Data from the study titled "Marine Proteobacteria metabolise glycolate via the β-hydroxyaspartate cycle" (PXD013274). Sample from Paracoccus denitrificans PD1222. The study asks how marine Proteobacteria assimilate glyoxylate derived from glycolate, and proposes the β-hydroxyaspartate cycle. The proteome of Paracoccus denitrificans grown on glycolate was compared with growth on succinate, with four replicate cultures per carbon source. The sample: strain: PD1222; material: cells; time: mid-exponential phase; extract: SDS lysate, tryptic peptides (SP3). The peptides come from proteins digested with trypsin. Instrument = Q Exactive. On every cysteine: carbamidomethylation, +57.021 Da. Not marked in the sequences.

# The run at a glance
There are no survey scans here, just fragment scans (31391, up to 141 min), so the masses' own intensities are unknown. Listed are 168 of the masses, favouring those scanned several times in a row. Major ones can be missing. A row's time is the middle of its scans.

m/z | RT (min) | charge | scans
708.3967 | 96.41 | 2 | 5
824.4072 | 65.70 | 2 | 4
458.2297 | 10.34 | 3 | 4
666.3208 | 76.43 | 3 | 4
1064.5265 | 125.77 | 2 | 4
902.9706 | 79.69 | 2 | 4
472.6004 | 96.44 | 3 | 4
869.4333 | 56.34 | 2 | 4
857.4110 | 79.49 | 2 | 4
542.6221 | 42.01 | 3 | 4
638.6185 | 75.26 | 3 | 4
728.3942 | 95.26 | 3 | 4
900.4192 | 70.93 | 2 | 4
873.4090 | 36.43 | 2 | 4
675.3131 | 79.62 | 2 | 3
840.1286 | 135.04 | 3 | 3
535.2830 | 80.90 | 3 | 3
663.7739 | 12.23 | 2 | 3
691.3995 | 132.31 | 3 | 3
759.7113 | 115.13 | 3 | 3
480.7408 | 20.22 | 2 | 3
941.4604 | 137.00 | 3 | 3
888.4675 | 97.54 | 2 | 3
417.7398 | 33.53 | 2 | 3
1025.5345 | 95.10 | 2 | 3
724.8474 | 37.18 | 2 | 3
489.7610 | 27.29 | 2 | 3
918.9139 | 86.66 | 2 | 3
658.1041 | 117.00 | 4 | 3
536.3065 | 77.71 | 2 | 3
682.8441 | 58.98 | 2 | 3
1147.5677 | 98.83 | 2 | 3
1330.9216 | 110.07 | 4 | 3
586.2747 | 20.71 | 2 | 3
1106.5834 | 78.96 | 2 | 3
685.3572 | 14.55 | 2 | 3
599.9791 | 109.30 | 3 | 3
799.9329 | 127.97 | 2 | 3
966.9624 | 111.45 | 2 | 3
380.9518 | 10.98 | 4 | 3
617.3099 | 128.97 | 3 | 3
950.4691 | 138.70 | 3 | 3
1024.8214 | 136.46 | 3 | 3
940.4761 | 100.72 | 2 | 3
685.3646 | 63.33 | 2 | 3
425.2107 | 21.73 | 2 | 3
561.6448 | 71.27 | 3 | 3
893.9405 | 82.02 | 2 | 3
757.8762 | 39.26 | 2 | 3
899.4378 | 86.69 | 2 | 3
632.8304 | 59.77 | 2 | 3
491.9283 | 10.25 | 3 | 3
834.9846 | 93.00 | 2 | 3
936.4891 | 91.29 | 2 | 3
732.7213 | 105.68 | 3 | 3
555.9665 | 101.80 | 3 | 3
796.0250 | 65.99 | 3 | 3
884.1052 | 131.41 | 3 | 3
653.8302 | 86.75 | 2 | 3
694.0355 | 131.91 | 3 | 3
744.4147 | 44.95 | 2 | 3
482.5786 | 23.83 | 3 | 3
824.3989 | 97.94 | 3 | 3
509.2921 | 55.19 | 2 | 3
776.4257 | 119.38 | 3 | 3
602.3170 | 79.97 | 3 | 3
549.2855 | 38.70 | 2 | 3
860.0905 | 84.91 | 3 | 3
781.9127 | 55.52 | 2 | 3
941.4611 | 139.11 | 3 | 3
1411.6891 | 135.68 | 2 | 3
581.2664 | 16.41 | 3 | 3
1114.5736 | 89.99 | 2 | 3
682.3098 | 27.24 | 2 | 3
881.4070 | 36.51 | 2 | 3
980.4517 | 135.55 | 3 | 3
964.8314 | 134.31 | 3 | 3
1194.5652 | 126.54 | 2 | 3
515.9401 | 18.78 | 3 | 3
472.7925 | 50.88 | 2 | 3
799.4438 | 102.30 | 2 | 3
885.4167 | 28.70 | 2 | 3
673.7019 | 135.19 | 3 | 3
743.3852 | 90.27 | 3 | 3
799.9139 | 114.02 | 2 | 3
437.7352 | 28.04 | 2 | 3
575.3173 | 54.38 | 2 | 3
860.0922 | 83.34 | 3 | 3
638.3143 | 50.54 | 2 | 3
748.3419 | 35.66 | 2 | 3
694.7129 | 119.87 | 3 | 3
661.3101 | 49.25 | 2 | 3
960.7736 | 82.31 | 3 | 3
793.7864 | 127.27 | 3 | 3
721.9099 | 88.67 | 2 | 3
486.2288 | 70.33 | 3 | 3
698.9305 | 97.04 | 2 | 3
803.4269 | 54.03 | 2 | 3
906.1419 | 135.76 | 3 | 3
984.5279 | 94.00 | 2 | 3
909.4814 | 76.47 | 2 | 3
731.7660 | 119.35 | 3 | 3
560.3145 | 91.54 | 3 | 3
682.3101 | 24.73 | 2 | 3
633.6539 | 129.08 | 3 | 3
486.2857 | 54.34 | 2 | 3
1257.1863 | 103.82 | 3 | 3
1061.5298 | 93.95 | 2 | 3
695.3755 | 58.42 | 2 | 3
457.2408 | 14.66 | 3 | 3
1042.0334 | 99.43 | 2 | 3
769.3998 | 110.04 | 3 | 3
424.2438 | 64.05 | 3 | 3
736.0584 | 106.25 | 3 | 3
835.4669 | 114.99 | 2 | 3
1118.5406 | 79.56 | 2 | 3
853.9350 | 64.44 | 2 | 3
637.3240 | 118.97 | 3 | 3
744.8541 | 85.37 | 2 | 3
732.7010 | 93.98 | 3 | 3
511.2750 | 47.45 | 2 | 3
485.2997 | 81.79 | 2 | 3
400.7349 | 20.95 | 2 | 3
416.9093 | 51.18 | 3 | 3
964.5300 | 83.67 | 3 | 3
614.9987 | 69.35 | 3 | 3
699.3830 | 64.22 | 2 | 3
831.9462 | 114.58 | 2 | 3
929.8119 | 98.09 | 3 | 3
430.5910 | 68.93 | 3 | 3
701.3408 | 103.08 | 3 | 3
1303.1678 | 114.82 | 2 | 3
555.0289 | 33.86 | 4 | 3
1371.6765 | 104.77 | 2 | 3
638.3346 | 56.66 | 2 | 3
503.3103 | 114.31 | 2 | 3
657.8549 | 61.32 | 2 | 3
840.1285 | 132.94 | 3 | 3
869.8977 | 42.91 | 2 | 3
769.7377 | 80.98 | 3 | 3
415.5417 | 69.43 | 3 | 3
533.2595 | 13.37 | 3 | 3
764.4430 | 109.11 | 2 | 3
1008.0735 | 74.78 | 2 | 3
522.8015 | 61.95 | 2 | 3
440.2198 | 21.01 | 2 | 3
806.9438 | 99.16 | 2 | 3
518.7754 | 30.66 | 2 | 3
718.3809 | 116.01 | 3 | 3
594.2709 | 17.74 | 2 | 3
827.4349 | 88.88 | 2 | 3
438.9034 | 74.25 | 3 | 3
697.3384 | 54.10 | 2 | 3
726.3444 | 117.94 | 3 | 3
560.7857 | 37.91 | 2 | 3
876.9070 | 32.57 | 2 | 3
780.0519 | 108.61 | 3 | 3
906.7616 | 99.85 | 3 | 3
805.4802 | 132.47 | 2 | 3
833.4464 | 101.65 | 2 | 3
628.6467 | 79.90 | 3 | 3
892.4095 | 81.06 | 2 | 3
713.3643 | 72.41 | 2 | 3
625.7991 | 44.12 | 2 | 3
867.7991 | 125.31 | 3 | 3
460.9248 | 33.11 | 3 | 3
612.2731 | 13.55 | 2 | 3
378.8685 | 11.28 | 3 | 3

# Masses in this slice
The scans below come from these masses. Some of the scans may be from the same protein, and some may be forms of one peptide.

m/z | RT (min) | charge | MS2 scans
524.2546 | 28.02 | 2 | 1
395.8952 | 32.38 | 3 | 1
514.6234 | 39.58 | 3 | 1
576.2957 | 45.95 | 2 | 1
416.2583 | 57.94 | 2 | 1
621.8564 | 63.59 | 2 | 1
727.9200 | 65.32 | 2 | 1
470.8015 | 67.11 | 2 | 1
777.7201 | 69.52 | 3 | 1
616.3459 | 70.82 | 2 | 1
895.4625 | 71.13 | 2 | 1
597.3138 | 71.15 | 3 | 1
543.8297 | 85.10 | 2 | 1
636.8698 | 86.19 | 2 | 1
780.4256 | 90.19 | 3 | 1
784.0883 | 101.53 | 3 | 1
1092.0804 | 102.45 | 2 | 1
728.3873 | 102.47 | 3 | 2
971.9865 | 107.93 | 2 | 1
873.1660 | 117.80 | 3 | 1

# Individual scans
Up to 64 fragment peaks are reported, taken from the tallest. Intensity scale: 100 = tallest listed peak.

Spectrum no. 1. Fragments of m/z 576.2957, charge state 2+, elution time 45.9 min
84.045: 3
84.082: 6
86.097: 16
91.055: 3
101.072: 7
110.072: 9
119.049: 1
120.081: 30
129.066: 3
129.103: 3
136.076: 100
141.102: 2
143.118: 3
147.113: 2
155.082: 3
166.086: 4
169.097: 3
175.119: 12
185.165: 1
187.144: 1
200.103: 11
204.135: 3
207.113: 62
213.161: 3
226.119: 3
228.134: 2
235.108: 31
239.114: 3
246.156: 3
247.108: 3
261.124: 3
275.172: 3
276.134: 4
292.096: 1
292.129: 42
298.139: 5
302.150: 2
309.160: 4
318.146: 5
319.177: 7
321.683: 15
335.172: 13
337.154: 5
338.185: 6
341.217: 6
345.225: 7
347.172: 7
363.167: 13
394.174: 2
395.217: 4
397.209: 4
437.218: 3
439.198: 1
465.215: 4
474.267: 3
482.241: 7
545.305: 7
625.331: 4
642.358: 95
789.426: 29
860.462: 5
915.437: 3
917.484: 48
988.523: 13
Top hit: YAGAFPAEVAR (firm)
Source protein: UDP-N-acetylglucosamine--N-acetylmuramyl-(pentapeptide) pyrophosphoryl-undecaprenol N-acetylglucosamine transferase (murG, A1BAL5)
Peak assignments:
84.045,immonium E-H2O
101.072,int(AG-CO)
120.081,immonium F
129.066,int(AG)
136.076,immonium Y
141.102,int(PA-CO)
169.097,int(PA)
175.119,y1
200.103,int(AGA)
207.113,a2
235.108,b2
246.156,y2
276.134,int(GAF)
292.129,b3
298.139,int(PAE)
321.683,y6^2
335.172,a4
345.225,y3
347.172,int(AGAF)
363.167,b4
395.217,y7^2
397.209,int(PAEV)
474.267,y4
545.305,y5
625.331,y6-NH3
642.358,y6
789.426,y7
860.462,y8
917.484,y9
988.523,y10

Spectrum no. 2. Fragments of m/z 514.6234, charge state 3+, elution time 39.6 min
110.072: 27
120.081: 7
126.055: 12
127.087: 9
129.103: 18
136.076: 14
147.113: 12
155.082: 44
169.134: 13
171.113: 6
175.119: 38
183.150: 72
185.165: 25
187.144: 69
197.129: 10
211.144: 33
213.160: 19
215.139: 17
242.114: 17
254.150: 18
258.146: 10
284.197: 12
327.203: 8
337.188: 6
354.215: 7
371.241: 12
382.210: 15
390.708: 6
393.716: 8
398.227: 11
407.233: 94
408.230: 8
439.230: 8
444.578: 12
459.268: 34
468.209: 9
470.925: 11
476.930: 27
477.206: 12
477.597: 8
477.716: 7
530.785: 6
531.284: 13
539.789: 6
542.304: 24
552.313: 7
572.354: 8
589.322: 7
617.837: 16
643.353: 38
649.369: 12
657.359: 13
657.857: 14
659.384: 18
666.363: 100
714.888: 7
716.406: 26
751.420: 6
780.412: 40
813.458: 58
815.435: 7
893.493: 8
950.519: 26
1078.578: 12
Top hit: LPPGVQGIHTGNPVR (firm)
Source protein: UDP-N-acetylglucosamine--N-acetylmuramyl-(pentapeptide) pyrophosphoryl-undecaprenol N-acetylglucosamine transferase (murG, A1BAL5)
Peak assignments:
110.072,immonium H
127.087,int(PG-CO)
155.082,int(PG)
169.134,int(PV-CO)
171.113,int(GI)
175.119,y1
183.150,a2
197.129,int(PV)
211.144,b2
254.150,int(PGV)
354.215,y3-NH3
371.241,y3
382.210,int(PGVQ)
390.708,y7^2
439.230,int(PGVQG)
444.578,y13^3
476.930,y14^3
530.785,y10-H2O^2
531.284,y10-NH3^2
539.789,y10^2
542.304,y5
552.313,int(PGVQGI)
589.322,y11^2
617.837,y12^2
643.353,y6
649.369,b7
657.359,y13-H2O^2
657.857,y13-H2O^2 isotope
666.363,y13^2
714.888,y14^2
780.412,y7
893.493,y8
950.519,y9
1078.578,y10
Probable second peptide in the scan: TIPGSIGGAVR, charge 2, m/z 514.30; its peaks: b2 215.139, y5 459.268, y6 572.354, y7 659.384, y8 716.406, y9 813.458

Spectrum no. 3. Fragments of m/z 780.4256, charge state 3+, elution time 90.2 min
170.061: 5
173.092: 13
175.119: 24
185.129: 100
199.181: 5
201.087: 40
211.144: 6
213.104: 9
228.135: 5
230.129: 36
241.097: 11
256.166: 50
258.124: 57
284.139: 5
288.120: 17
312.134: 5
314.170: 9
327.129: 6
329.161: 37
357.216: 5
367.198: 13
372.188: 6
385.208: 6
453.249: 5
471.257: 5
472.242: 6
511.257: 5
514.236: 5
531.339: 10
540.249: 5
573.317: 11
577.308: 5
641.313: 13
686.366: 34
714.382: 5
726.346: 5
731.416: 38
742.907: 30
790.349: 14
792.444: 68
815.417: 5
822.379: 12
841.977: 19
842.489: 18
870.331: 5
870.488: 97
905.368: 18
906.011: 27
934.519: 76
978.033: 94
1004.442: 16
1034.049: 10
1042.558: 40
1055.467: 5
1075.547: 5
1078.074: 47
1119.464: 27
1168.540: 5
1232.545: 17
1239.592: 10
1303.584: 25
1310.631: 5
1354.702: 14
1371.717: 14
Top hit: ALAESGAGVVLPESVLDAESLRR (firm)
Source protein: UDP-N-acetylglucosamine--N-acetylmuramyl-(pentapeptide) pyrophosphoryl-undecaprenol N-acetylglucosamine transferase (murG, A1BAL5)
Peak assignments:
173.092,int(AE-CO)
175.119,y1
185.129,b2
201.087,int(AE)
211.144,int(LP)
228.135,int(AGV)
256.166,b3
288.120,int(AES)
314.170,int(LAE)
357.216,a4
367.198,b4-H2O
385.208,b4
472.242,b5
511.257,b6-H2O
531.339,y4
573.317,y10^2
641.313,int(PESVLD)
686.366,y12^2
731.416,y6
742.907,y13^2
792.444,y14^2
841.977,y15^2
870.488,y16^2
906.011,y17^2
934.519,y18^2
978.033,y19^2
1034.049,y20-NH3^2
1042.558,y20^2
1078.074,y21^2
1354.702,y12-NH3
1371.717,y12

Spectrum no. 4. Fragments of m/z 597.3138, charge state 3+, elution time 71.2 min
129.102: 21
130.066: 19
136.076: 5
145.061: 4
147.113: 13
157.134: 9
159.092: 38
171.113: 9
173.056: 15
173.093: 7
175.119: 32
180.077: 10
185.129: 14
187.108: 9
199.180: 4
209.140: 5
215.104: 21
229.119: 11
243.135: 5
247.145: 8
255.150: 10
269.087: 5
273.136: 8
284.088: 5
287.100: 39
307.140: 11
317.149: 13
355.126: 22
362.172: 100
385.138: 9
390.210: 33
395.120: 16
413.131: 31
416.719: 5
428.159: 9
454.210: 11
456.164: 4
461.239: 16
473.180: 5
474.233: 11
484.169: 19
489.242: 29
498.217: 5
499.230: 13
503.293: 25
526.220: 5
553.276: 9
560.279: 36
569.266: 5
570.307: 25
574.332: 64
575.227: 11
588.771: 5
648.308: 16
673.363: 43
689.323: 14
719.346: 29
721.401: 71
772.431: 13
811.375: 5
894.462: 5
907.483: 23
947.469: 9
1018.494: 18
Top hit: HPEVNAALDAVLAGQER (firm)
Source protein: histidine kinase (Pden_3938, A1B910)
Peak assignments:
175.119,y1
416.719,b8^2
474.233,b9^2
489.242,y4
560.279,y5
648.308,b6
673.363,y6
719.346,b7
772.431,y7
1018.494,b10
Probable second peptide in the scan: DGNWFALSQR, charge 2, m/z 597.29; its peaks: b2 173.056, b3 287.100, y3 390.210, b4 473.180, y4 503.293, y5 574.332, y6 721.401, y7 907.483

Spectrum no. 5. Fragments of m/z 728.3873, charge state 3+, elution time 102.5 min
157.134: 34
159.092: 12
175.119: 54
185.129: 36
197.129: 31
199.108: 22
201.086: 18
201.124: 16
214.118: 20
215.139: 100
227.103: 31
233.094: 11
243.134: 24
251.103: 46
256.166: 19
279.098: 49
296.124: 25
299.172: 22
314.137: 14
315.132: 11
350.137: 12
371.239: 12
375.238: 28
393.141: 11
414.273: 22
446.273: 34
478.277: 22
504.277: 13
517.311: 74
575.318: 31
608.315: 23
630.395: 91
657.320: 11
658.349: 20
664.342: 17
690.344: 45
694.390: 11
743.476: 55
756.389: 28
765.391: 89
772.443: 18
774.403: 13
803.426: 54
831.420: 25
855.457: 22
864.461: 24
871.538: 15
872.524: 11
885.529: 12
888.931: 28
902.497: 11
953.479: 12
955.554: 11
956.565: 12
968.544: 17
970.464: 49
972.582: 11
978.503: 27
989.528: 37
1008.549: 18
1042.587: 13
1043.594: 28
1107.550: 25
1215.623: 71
Compared with scan 3, the neutral mass is about 156.11 Da lighter. The peaks in common include that scan's b2, b3 and y1. Shifted by that mass, divided by the ion's charge: scan 3's y12 to 1215.623 (y11 here), y12^2 to 608.315 (y11^2 here).
Top hit: ALAESGAGVVLPESVLDAESLR (firm)
Source protein: UDP-N-acetylglucosamine--N-acetylmuramyl-(pentapeptide) pyrophosphoryl-undecaprenol N-acetylglucosamine transferase (murG, A1BAL5)
Peak assignments:
157.134,a2
175.119,y1
185.129,b2
256.166,b3
296.124,int(PES-H2O)
314.137,int(PES)
375.238,y3
504.277,y4
575.318,y5
608.315,y11^2
657.320,b8
690.344,y6
756.389,b9
803.426,y7
855.457,b10
902.497,y8
968.544,b11
989.528,y9
1215.623,y11
Probable second peptide in the scan: DYAENVTADFGVR, charge 2, m/z 728.84; its peaks: b2 279.098, b3 350.137, y4 478.277, y6 664.342, y7 765.391, y8 864.461, y9 978.503, y10 1107.550

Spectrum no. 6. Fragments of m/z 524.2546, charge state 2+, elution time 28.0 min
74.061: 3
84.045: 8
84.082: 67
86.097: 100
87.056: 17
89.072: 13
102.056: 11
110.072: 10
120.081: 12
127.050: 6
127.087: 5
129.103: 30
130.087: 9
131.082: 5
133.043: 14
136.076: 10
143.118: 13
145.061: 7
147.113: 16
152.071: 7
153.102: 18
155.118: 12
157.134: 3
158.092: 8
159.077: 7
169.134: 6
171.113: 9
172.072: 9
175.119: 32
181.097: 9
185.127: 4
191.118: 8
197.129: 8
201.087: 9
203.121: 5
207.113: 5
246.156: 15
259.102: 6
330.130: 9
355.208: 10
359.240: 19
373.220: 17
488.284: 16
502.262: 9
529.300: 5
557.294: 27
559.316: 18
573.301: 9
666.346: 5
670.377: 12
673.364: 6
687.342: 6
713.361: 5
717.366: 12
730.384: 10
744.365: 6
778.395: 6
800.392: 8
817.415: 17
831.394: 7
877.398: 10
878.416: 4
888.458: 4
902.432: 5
Top hit: VACGTWPTR (firm)
Source protein: UDP-N-acetylglucosamine--N-acetylmuramyl-(pentapeptide) pyrophosphoryl-undecaprenol N-acetylglucosamine transferase (murG, A1BAL5)
Peak assignments:
74.061,immonium T
133.043,immonium C(cam)
143.118,a2
153.102,b2-H2O
158.092,y1-NH3
171.113,b2
175.119,y1
355.208,y3-H2O
373.220,y3
717.366,y6
877.398,y7

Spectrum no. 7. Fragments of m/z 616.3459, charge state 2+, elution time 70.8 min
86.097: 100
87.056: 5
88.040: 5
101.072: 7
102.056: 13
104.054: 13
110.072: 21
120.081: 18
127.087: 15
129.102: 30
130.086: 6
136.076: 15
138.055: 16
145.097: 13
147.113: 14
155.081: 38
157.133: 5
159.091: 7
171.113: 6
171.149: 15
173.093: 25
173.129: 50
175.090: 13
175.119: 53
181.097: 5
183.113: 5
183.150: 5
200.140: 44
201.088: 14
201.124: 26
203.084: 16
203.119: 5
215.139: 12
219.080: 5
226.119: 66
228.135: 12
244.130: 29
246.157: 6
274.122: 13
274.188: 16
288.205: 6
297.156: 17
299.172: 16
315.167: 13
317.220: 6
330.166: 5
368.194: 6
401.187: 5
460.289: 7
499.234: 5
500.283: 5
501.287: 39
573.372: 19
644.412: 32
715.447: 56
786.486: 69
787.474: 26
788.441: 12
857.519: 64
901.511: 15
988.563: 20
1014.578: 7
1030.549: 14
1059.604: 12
Top hit: ATAMAAAALTLAR (firm)
Source protein: UDP-N-acetylglucosamine--N-acetylmuramyl-(pentapeptide) pyrophosphoryl-undecaprenol N-acetylglucosamine transferase (murG, A1BAL5)
Peak assignments:
86.097,immonium L/I
104.054,immonium M
145.097,a2
155.081,b2-H2O
173.093,b2
175.090,int(AM-CO)
175.119,y1
203.084,int(AM)
215.139,int(LT)
226.119,b3-H2O
244.130,b3
246.157,y2
274.122,int(AMA)
460.289,y4
499.234,b6-H2O
573.372,y5
644.412,y6
715.447,y7
786.486,y8
857.519,y9
988.563,y10
1059.604,y11

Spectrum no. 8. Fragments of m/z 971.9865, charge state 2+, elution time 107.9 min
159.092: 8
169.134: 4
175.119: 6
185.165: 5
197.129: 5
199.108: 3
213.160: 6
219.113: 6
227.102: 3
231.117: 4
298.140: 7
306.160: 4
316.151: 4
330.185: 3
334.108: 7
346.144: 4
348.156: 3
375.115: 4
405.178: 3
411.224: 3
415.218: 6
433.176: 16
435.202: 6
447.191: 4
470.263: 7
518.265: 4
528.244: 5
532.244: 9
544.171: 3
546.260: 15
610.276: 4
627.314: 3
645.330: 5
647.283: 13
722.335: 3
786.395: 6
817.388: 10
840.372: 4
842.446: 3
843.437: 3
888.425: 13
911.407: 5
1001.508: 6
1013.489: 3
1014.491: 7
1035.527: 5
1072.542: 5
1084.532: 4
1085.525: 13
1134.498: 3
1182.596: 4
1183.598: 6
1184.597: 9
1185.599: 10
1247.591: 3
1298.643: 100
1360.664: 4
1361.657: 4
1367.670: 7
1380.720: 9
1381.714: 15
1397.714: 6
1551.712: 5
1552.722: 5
Top hit: VLSDMVPEAIAGLPDEMR (firm)
Source protein: UDP-N-acetylglucosamine--N-acetylmuramyl-(pentapeptide) pyrophosphoryl-undecaprenol N-acetylglucosamine transferase (murG, A1BAL5)
Peak assignments:
169.134,int(VP-CO)
175.119,y1
185.165,a2
197.129,int(VP)
199.108,int(PE-CO)
213.160,b2
227.102,int(PE)
231.117,int(MV)
298.140,int(PEA)
306.160,y2
316.151,int(LSD)
334.108,int(SDM)
346.144,int(DMV)
411.224,int(PEAI)
415.218,b4
433.176,int(SDMV)
435.202,y3
447.191,int(LSDM)
518.265,a5
528.244,b5-H2O
546.260,b5
627.314,b6-H2O
645.330,b6
647.283,y5
817.388,y7
888.425,y8
1001.508,y9
1072.542,y10
1183.598,b12
1184.597,b12 isotope
1185.599,b12 2nd isotope
1298.643,y12
1397.714,y13

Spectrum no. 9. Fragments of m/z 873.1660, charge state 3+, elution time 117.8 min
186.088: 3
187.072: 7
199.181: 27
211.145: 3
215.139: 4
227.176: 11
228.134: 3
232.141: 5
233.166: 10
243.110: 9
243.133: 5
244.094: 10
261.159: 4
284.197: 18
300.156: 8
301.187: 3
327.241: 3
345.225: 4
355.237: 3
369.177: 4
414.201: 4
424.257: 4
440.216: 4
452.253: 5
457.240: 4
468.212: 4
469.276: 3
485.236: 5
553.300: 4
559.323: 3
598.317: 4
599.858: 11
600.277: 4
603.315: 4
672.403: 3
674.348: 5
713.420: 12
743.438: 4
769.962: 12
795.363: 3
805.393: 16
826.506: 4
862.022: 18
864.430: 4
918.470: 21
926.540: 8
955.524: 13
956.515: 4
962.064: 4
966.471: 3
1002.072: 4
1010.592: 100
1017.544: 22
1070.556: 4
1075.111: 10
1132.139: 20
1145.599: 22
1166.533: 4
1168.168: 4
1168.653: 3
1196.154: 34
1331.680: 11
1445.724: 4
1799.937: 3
Top hit: ILGANEPAEALLGAVPGGRPFVTVLR (good)
Source protein: histidine kinase (Pden_3938, A1B910)
Peak assignments:
186.088,int(AN)
199.181,a2
227.176,b2
228.134,int(GAV)
243.110,int(GAN)
244.094,int(NE)
284.197,b3
327.241,a4
355.237,b4
369.177,int(PAEA)
452.253,b5-NH3
469.276,b5
598.317,b6
599.858,y11^2
713.420,y14^2
769.962,y15^2
826.506,y16^2
862.022,y17^2
926.540,y18^2
962.064,y19^2
1002.072,y20-NH3^2
1010.592,y20^2
1075.111,y21^2
1132.139,y22^2
1196.154,y24^2
Probable second peptide in the scan: FADVNAIDIELDTEDPDAIVDAVR, charge 3, m/z 872.76; its peaks: y3 345.225, y5 559.323, y6 672.403, y7 743.438, y9 955.524

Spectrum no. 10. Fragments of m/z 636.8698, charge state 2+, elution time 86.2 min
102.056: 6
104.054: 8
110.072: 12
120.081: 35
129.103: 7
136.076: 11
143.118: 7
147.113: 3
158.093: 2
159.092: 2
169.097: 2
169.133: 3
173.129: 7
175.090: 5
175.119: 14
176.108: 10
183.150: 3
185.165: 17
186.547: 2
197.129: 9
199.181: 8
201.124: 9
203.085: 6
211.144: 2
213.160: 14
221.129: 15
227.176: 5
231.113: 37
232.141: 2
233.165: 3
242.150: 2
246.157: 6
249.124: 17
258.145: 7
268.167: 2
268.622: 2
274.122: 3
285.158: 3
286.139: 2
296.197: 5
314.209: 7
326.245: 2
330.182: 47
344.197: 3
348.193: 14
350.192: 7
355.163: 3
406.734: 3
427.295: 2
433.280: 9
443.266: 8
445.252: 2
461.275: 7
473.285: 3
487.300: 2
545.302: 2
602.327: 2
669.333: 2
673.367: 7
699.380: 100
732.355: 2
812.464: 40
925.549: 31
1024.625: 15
Top hit: FTVILPEQIGR (firm)
Source protein: histidine kinase (Pden_3938, A1B910)
Peak assignments:
102.056,immonium E
120.081,immonium F
158.093,y1-NH3
173.129,int(TV-CO)
175.119,y1
183.150,int(LP-CO)
185.165,int(VI-CO)
199.181,int(IL-CO)
201.124,int(TV)
211.144,int(LP)
213.160,int(VI)
221.129,a2
227.176,int(IL)
231.113,b2-H2O
232.141,y2
242.150,int(QI)
249.124,b2
296.197,int(TVI-H2O)
314.209,int(TVI)
326.245,int(VIL)
330.182,b3-H2O
348.193,b3
350.192,y6^2
355.163,int(PEQ)
406.734,y7^2
427.295,int(TVIL)
433.280,a4
443.266,b4-H2O
461.275,b4
473.285,y4
602.327,y5
699.380,y6
812.464,y7
925.549,y8
1024.625,y9

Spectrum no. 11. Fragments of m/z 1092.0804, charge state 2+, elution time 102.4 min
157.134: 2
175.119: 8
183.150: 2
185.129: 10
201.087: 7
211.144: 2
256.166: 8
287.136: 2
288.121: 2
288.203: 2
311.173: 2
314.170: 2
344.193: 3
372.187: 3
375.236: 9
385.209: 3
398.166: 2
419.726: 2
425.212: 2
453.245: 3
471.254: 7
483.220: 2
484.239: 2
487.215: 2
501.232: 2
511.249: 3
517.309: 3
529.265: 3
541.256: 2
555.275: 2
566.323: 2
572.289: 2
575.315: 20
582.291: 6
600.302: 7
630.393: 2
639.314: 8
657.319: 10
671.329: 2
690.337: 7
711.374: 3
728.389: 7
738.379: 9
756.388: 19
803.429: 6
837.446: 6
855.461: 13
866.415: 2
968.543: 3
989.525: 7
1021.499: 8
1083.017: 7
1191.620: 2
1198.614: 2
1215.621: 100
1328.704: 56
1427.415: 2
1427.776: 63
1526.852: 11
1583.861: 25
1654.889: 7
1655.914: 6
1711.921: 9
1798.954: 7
Same neutral mass as scan 5, in a different charge state and at about the same time. Shared peaks include that scan's b11, y1, y3, y5, y6, y7, y9 and y11.
Top hit: ALAESGAGVVLPESVLDAESLR (firm)
Source protein: UDP-N-acetylglucosamine--N-acetylmuramyl-(pentapeptide) pyrophosphoryl-undecaprenol N-acetylglucosamine transferase (murG, A1BAL5)
Peak assignments:
157.134,a2
175.119,y1
183.150,int(LP-CO)
185.129,b2
201.087,int(AE)
211.144,int(LP)
256.166,b3
288.121,int(AES)
288.203,y2
314.170,int(LAE)
375.236,y3
385.209,b4
511.249,b6-H2O
529.265,b6
575.315,y5
582.291,b7-H2O
600.302,b7
639.314,b8-H2O
657.319,b8
690.337,y6
728.389,a9
738.379,b9-H2O
756.388,b9
803.429,y7
837.446,b10-H2O
855.461,b10
968.543,b11
989.525,y9
1215.621,y11
1328.704,y12
1427.776,y13
1526.852,y14
1583.861,y15
1654.889,y16
1711.921,y17
1798.954,y18

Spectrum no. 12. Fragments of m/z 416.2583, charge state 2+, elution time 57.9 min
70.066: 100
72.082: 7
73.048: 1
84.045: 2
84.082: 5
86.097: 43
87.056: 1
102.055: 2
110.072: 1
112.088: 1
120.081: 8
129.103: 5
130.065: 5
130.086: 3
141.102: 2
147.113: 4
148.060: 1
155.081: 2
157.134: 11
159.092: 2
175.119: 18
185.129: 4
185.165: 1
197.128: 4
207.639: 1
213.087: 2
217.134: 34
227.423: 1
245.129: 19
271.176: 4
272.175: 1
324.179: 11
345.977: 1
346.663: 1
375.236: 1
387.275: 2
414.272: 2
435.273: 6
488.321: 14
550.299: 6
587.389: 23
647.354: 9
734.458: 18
Top hit: PFVTVLR (firm)
Source protein: histidine kinase (Pden_3938, A1B910)
Peak assignments:
70.066,immonium P
72.082,immonium V
86.097,immonium L/I
112.088,immonium R-NH3
120.081,immonium F
175.119,y1
217.134,a2
245.129,b2
271.176,y2-NH3
387.275,y3
488.321,y4
587.389,y5
734.458,y6

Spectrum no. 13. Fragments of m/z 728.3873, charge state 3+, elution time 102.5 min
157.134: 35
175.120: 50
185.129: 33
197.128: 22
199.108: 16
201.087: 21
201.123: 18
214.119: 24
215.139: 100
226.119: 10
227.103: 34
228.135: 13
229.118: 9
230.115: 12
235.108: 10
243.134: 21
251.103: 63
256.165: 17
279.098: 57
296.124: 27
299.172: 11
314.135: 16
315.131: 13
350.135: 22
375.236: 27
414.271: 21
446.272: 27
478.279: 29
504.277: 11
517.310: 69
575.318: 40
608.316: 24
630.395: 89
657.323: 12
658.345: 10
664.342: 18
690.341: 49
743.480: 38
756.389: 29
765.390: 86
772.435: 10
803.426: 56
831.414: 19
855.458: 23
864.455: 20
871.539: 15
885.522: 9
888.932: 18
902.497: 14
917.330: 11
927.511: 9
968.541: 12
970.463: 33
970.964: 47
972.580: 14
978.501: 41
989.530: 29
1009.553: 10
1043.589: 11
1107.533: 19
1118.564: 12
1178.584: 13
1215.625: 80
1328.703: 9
The same precursor as scan 5 and at about the same time. Shared peaks include scan 5's y4, y5, y6, y7, y8, y9, y11 and y11^2.
Top hit: ALAESGAGVVLPESVLDAESLR (firm)
Source protein: UDP-N-acetylglucosamine--N-acetylmuramyl-(pentapeptide) pyrophosphoryl-undecaprenol N-acetylglucosamine transferase (murG, A1BAL5)
Peak assignments:
157.134,a2
175.120,y1
185.129,b2
228.135,int(AGV)
256.165,b3
296.124,int(PES-H2O)
314.135,int(PES)
375.236,y3
504.277,y4
575.318,y5
608.316,y11^2
657.323,b8
690.341,y6
756.389,b9
803.426,y7
855.458,b10
902.497,y8
968.541,b11
989.530,y9
1118.564,y10
1215.625,y11
1328.703,y12
Probable second peptide in the scan: DYAENVTADFGVR, charge 2, m/z 728.84; its peaks: b2 279.098, b3 350.135, y4 478.279, y6 664.342, y7 765.390, y8 864.455, y9 978.501, y11 1178.584

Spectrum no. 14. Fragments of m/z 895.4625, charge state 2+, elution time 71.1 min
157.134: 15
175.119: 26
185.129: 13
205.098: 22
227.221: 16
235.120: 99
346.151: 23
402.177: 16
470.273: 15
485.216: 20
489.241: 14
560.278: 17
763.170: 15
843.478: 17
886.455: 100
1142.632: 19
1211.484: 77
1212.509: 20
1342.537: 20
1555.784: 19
The same neutral mass as scan 4, at another charge and at about the same time. Shared peaks include scan 4's y1, y4 and y5.
Top hit: HPEVNAALDAVLAGQER (good)
Source protein: histidine kinase (Pden_3938, A1B910)
Peak assignments:
157.134,int(AL-CO)
175.119,y1
185.129,int(AL)
235.120,b2
346.151,b3-H2O
489.241,y4
560.278,y5
843.478,y8
886.455,parent-H2O^2
1142.632,y11
1555.784,y15

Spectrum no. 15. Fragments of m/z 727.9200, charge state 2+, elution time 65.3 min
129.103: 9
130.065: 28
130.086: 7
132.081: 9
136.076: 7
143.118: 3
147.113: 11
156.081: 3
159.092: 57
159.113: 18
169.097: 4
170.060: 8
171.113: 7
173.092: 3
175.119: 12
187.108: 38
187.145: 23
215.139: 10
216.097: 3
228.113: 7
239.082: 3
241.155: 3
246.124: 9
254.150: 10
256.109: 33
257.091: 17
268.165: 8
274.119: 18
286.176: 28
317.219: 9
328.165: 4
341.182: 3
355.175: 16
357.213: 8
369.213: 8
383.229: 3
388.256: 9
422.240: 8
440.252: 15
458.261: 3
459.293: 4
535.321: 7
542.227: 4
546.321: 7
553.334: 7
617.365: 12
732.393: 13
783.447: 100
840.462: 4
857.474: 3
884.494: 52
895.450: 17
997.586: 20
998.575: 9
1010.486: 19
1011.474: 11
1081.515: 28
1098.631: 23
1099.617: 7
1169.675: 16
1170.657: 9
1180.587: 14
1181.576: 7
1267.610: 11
Top hit: SVVATLTPAAAAAGVR (good)
Source protein: histidine kinase (Pden_3938, A1B910)
Peak assignments:
159.113,a2
169.097,b2-H2O
175.119,y1
187.108,b2
268.165,b3-H2O
286.176,b3
341.182,int(TPAA)
357.213,b4
383.229,int(LTPA)
440.252,b5-H2O
458.261,b5
553.334,b6-H2O
783.447,y9
884.494,y10
997.586,y11
1098.631,y12
1169.675,y13

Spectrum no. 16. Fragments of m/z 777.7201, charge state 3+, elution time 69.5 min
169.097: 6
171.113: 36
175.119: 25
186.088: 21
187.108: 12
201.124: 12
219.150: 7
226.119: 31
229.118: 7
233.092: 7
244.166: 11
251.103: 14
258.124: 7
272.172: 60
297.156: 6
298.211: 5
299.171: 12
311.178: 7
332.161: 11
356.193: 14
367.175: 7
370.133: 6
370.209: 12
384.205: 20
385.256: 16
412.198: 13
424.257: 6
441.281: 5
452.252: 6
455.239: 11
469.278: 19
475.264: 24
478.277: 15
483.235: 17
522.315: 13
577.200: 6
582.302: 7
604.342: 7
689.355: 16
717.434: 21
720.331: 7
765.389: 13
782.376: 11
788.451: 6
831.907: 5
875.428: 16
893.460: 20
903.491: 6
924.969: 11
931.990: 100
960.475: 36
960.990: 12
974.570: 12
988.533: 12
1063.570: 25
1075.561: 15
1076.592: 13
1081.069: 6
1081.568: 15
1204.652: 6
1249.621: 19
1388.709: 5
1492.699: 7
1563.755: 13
Top hit: GPAWAVSVADQGEGIDQQHLPR (firm)
Source protein: histidine kinase (Pden_3938, A1B910)
Peak assignments:
175.119,y1
226.119,b3
272.172,y2
384.205,a4
385.256,y3
412.198,b4
455.239,a5
483.235,b5
522.315,y4
582.302,b6
689.355,y12^2
782.376,y14^2
831.907,y15^2
875.428,y16^2
893.460,y7
924.969,y17^2
960.475,y18^2
988.533,y8-H2O
1063.570,y9
1249.621,y11
1492.699,y13
1563.755,y14

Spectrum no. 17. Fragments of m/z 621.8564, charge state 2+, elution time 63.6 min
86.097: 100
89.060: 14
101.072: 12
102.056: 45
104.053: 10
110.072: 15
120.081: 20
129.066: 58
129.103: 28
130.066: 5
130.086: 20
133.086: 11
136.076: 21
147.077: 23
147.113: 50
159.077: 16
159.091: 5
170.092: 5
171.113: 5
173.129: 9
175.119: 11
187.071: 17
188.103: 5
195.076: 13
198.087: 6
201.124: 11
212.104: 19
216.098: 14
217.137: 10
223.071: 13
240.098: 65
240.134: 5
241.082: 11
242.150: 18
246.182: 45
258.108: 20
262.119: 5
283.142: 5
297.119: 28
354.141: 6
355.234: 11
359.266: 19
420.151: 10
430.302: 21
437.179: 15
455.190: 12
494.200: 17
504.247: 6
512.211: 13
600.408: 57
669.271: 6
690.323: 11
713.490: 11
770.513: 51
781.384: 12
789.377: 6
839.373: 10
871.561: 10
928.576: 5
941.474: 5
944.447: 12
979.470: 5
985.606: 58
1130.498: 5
Top hit: EQGGTGLGLAIVK (firm)
Source protein: histidine kinase (Pden_3938, A1B910)
Peak assignments:
86.097,immonium L/I
101.072,immonium Q
102.056,a1
129.103,y1-H2O
130.086,y1-NH3
147.113,y1
159.077,int(GT)
171.113,int(GL)
198.087,int(GGT-H2O)
216.098,int(GGT)
240.098,b2-H2O
241.082,b2-NH3
242.150,int(GLA)
246.182,y2
258.108,b2
297.119,b3-H2O
354.141,b4-H2O
355.234,int(LGLA)
359.266,y3
430.302,y4
455.190,b5-H2O
512.211,b6-H2O
600.408,y6
713.490,y7
770.513,y8
871.561,y9
928.576,y10
985.606,y11

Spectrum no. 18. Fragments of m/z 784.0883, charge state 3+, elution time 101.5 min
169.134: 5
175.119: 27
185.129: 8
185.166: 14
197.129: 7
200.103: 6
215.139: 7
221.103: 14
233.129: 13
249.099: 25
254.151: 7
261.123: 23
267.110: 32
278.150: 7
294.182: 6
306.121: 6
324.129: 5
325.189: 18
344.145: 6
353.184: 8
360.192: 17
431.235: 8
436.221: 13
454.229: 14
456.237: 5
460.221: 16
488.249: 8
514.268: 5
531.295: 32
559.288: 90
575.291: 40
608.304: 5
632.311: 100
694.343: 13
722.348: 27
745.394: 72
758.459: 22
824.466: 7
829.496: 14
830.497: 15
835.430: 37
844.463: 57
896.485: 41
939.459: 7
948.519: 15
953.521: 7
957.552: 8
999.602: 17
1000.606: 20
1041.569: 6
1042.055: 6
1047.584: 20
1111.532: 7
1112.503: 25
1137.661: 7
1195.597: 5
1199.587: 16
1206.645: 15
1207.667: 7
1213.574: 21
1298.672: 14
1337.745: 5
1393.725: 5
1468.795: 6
Top hit: AGAPYVPPGEGGLNLLVIGGSQGAR (good)
Source protein: UDP-N-acetylglucosamine--N-acetylmuramyl-(pentapeptide) pyrophosphoryl-undecaprenol N-acetylglucosamine transferase (murG, A1BAL5)
Peak assignments:
169.134,int(VP-CO)
175.119,y1
197.129,int(VP)
200.103,b3
233.129,int(PY-CO)
261.123,int(PY)
294.182,int(VPP)
360.192,int(PYV)
431.235,y4
460.221,b5
531.295,a6
559.288,b6
575.291,y6
632.311,y7
745.394,y8
844.463,y9
896.485,y19^2
939.459,b10
957.552,y10
1337.745,y14-NH3
1393.725,b15
Probable second peptide in the scan: EHGTTLAGLMAEHGIAPLPYLR, charge 3, m/z 783.08; its peaks: b2 267.110, b3 324.129, y6 758.459, y7 829.496, y9 999.602

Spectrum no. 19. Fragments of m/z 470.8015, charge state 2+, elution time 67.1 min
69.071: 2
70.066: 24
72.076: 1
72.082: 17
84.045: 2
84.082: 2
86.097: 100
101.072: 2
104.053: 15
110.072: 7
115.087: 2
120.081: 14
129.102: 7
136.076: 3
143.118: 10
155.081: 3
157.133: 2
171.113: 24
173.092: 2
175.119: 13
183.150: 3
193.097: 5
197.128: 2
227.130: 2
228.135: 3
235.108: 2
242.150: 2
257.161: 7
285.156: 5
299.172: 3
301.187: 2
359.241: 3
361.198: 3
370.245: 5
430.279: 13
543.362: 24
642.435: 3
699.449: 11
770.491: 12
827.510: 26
Top hit: IGAGVLAAIR (firm)
Source protein: UDP-N-acetylglucosamine--N-acetylmuramyl-(pentapeptide) pyrophosphoryl-undecaprenol N-acetylglucosamine transferase (murG, A1BAL5)
Peak assignments:
72.082,immonium V
86.097,immonium L/I
143.118,a2
171.113,b2
175.119,y1
228.135,int(AGV)
242.150,b3
285.156,int(GAGV)
299.172,b4
359.241,y3
430.279,y4
543.362,y5
642.435,y6
699.449,y7
770.491,y8
827.510,y9

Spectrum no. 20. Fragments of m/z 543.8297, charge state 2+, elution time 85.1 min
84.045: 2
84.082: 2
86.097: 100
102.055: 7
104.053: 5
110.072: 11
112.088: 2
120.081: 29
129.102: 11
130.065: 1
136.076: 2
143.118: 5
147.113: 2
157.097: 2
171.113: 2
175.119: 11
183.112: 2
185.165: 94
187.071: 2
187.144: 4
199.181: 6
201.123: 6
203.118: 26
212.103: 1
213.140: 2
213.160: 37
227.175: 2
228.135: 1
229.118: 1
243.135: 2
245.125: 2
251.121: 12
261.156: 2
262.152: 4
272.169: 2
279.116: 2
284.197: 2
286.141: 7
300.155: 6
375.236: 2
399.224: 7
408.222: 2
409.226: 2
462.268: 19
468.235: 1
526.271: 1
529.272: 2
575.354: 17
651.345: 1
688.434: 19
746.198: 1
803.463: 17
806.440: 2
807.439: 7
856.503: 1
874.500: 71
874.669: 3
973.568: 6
Top hit: LVADLLSLSR (firm)
Source protein: histidine kinase (Pden_3938, A1B910)
Peak assignments:
86.097,immonium L/I
112.088,immonium R-NH3
143.118,int(VA-CO)
171.113,int(VA)
175.119,y1
183.112,int(LS-H2O)
185.165,a2
187.071,int(AD)
199.181,int(LL-CO)
201.123,int(LS)
213.160,b2
227.175,int(LL)
229.118,int(DL)
245.125,y2-NH3
262.152,y2
284.197,b3
286.141,int(VAD)
300.155,int(ADL)
375.236,y3
399.224,b4
462.268,y4
575.354,y5
688.434,y6
803.463,y7
874.500,y8
973.568,y9

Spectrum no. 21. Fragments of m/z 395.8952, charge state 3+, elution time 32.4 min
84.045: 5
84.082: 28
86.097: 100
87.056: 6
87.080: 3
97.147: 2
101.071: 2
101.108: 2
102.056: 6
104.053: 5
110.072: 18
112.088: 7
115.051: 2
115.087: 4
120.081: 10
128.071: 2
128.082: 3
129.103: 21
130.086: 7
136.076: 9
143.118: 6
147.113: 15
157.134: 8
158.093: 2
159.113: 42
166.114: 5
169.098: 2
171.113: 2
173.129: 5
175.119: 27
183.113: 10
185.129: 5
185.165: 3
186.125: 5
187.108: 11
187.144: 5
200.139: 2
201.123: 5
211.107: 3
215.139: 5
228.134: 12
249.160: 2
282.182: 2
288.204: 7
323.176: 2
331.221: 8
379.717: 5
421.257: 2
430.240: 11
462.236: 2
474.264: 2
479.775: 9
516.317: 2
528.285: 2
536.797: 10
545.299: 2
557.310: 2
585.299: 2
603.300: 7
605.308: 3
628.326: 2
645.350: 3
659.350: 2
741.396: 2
Top hit: LNVTLGAADRR (firm)
Source protein: histidine kinase (Pden_3938, A1B910)
Peak assignments:
86.097,immonium L/I
87.056,immonium N
112.088,immonium R-NH3
158.093,y1-NH3
166.114,y2^2
175.119,y1
200.139,a2
211.107,b2-NH3
228.134,b2
323.176,y6^2
331.221,y2
379.717,y7^2
430.240,y8^2
479.775,y9^2
528.285,y10-NH3^2
536.797,y10^2
645.350,y6
741.396,y7-NH3

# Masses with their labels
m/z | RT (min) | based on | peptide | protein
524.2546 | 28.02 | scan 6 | VACGTWPTR | murG
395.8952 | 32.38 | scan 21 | LNVTLGAADRR | histidine kinase (A1B910)
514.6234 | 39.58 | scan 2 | LPPGVQGIHTGNPVR | murG
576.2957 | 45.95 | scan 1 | YAGAFPAEVAR | murG
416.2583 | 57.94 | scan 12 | PFVTVLR | histidine kinase (A1B910)
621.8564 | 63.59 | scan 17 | EQGGTGLGLAIVK | histidine kinase (A1B910)
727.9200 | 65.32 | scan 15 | SVVATLTPAAAAAGVR | histidine kinase (A1B910)
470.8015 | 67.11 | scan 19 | IGAGVLAAIR | murG
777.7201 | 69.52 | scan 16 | GPAWAVSVADQGEGIDQQHLPR | histidine kinase (A1B910)
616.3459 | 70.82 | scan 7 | ATAMAAAALTLAR | murG
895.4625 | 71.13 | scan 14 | HPEVNAALDAVLAGQER | histidine kinase (A1B910)
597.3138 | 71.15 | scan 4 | HPEVNAALDAVLAGQER | histidine kinase (A1B910)
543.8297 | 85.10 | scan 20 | LVADLLSLSR | histidine kinase (A1B910)
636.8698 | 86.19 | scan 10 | FTVILPEQIGR | histidine kinase (A1B910)
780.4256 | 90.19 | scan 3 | ALAESGAGVVLPESVLDAESLRR | murG
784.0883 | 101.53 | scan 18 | AGAPYVPPGEGGLNLLVIGGSQGAR | murG
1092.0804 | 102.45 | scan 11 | ALAESGAGVVLPESVLDAESLR | murG
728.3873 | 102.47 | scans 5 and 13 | ALAESGAGVVLPESVLDAESLR | murG
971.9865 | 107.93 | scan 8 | VLSDMVPEAIAGLPDEMR | murG
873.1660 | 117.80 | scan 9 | ILGANEPAEALLGAVPGGRPFVTVLR | histidine kinase (A1B910)

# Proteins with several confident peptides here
- Scans 1, 2, 3, 5, 6, 7, 8, 11, 13, 18 and 19: 9 peptides of UDP-N-acetylglucosamine--N-acetylmuramyl-(pentapeptide) pyrophosphoryl-undecaprenol N-acetylglucosamine transferase (murG, A1BAL5). These scans cover residues 46-56, 79-88, 143-166, 173-215, 300-322 and 334-346 of its 362 residues.
- Scans 4, 9, 10, 12, 14, 15, 16, 17, 20 and 21: 9 peptides of histidine kinase (Pden_3938, A1B910). These scans cover residues 26-68, 71-81, 169-178, 199-214, 269-290, 305-317 and 339-349 of its 350 residues.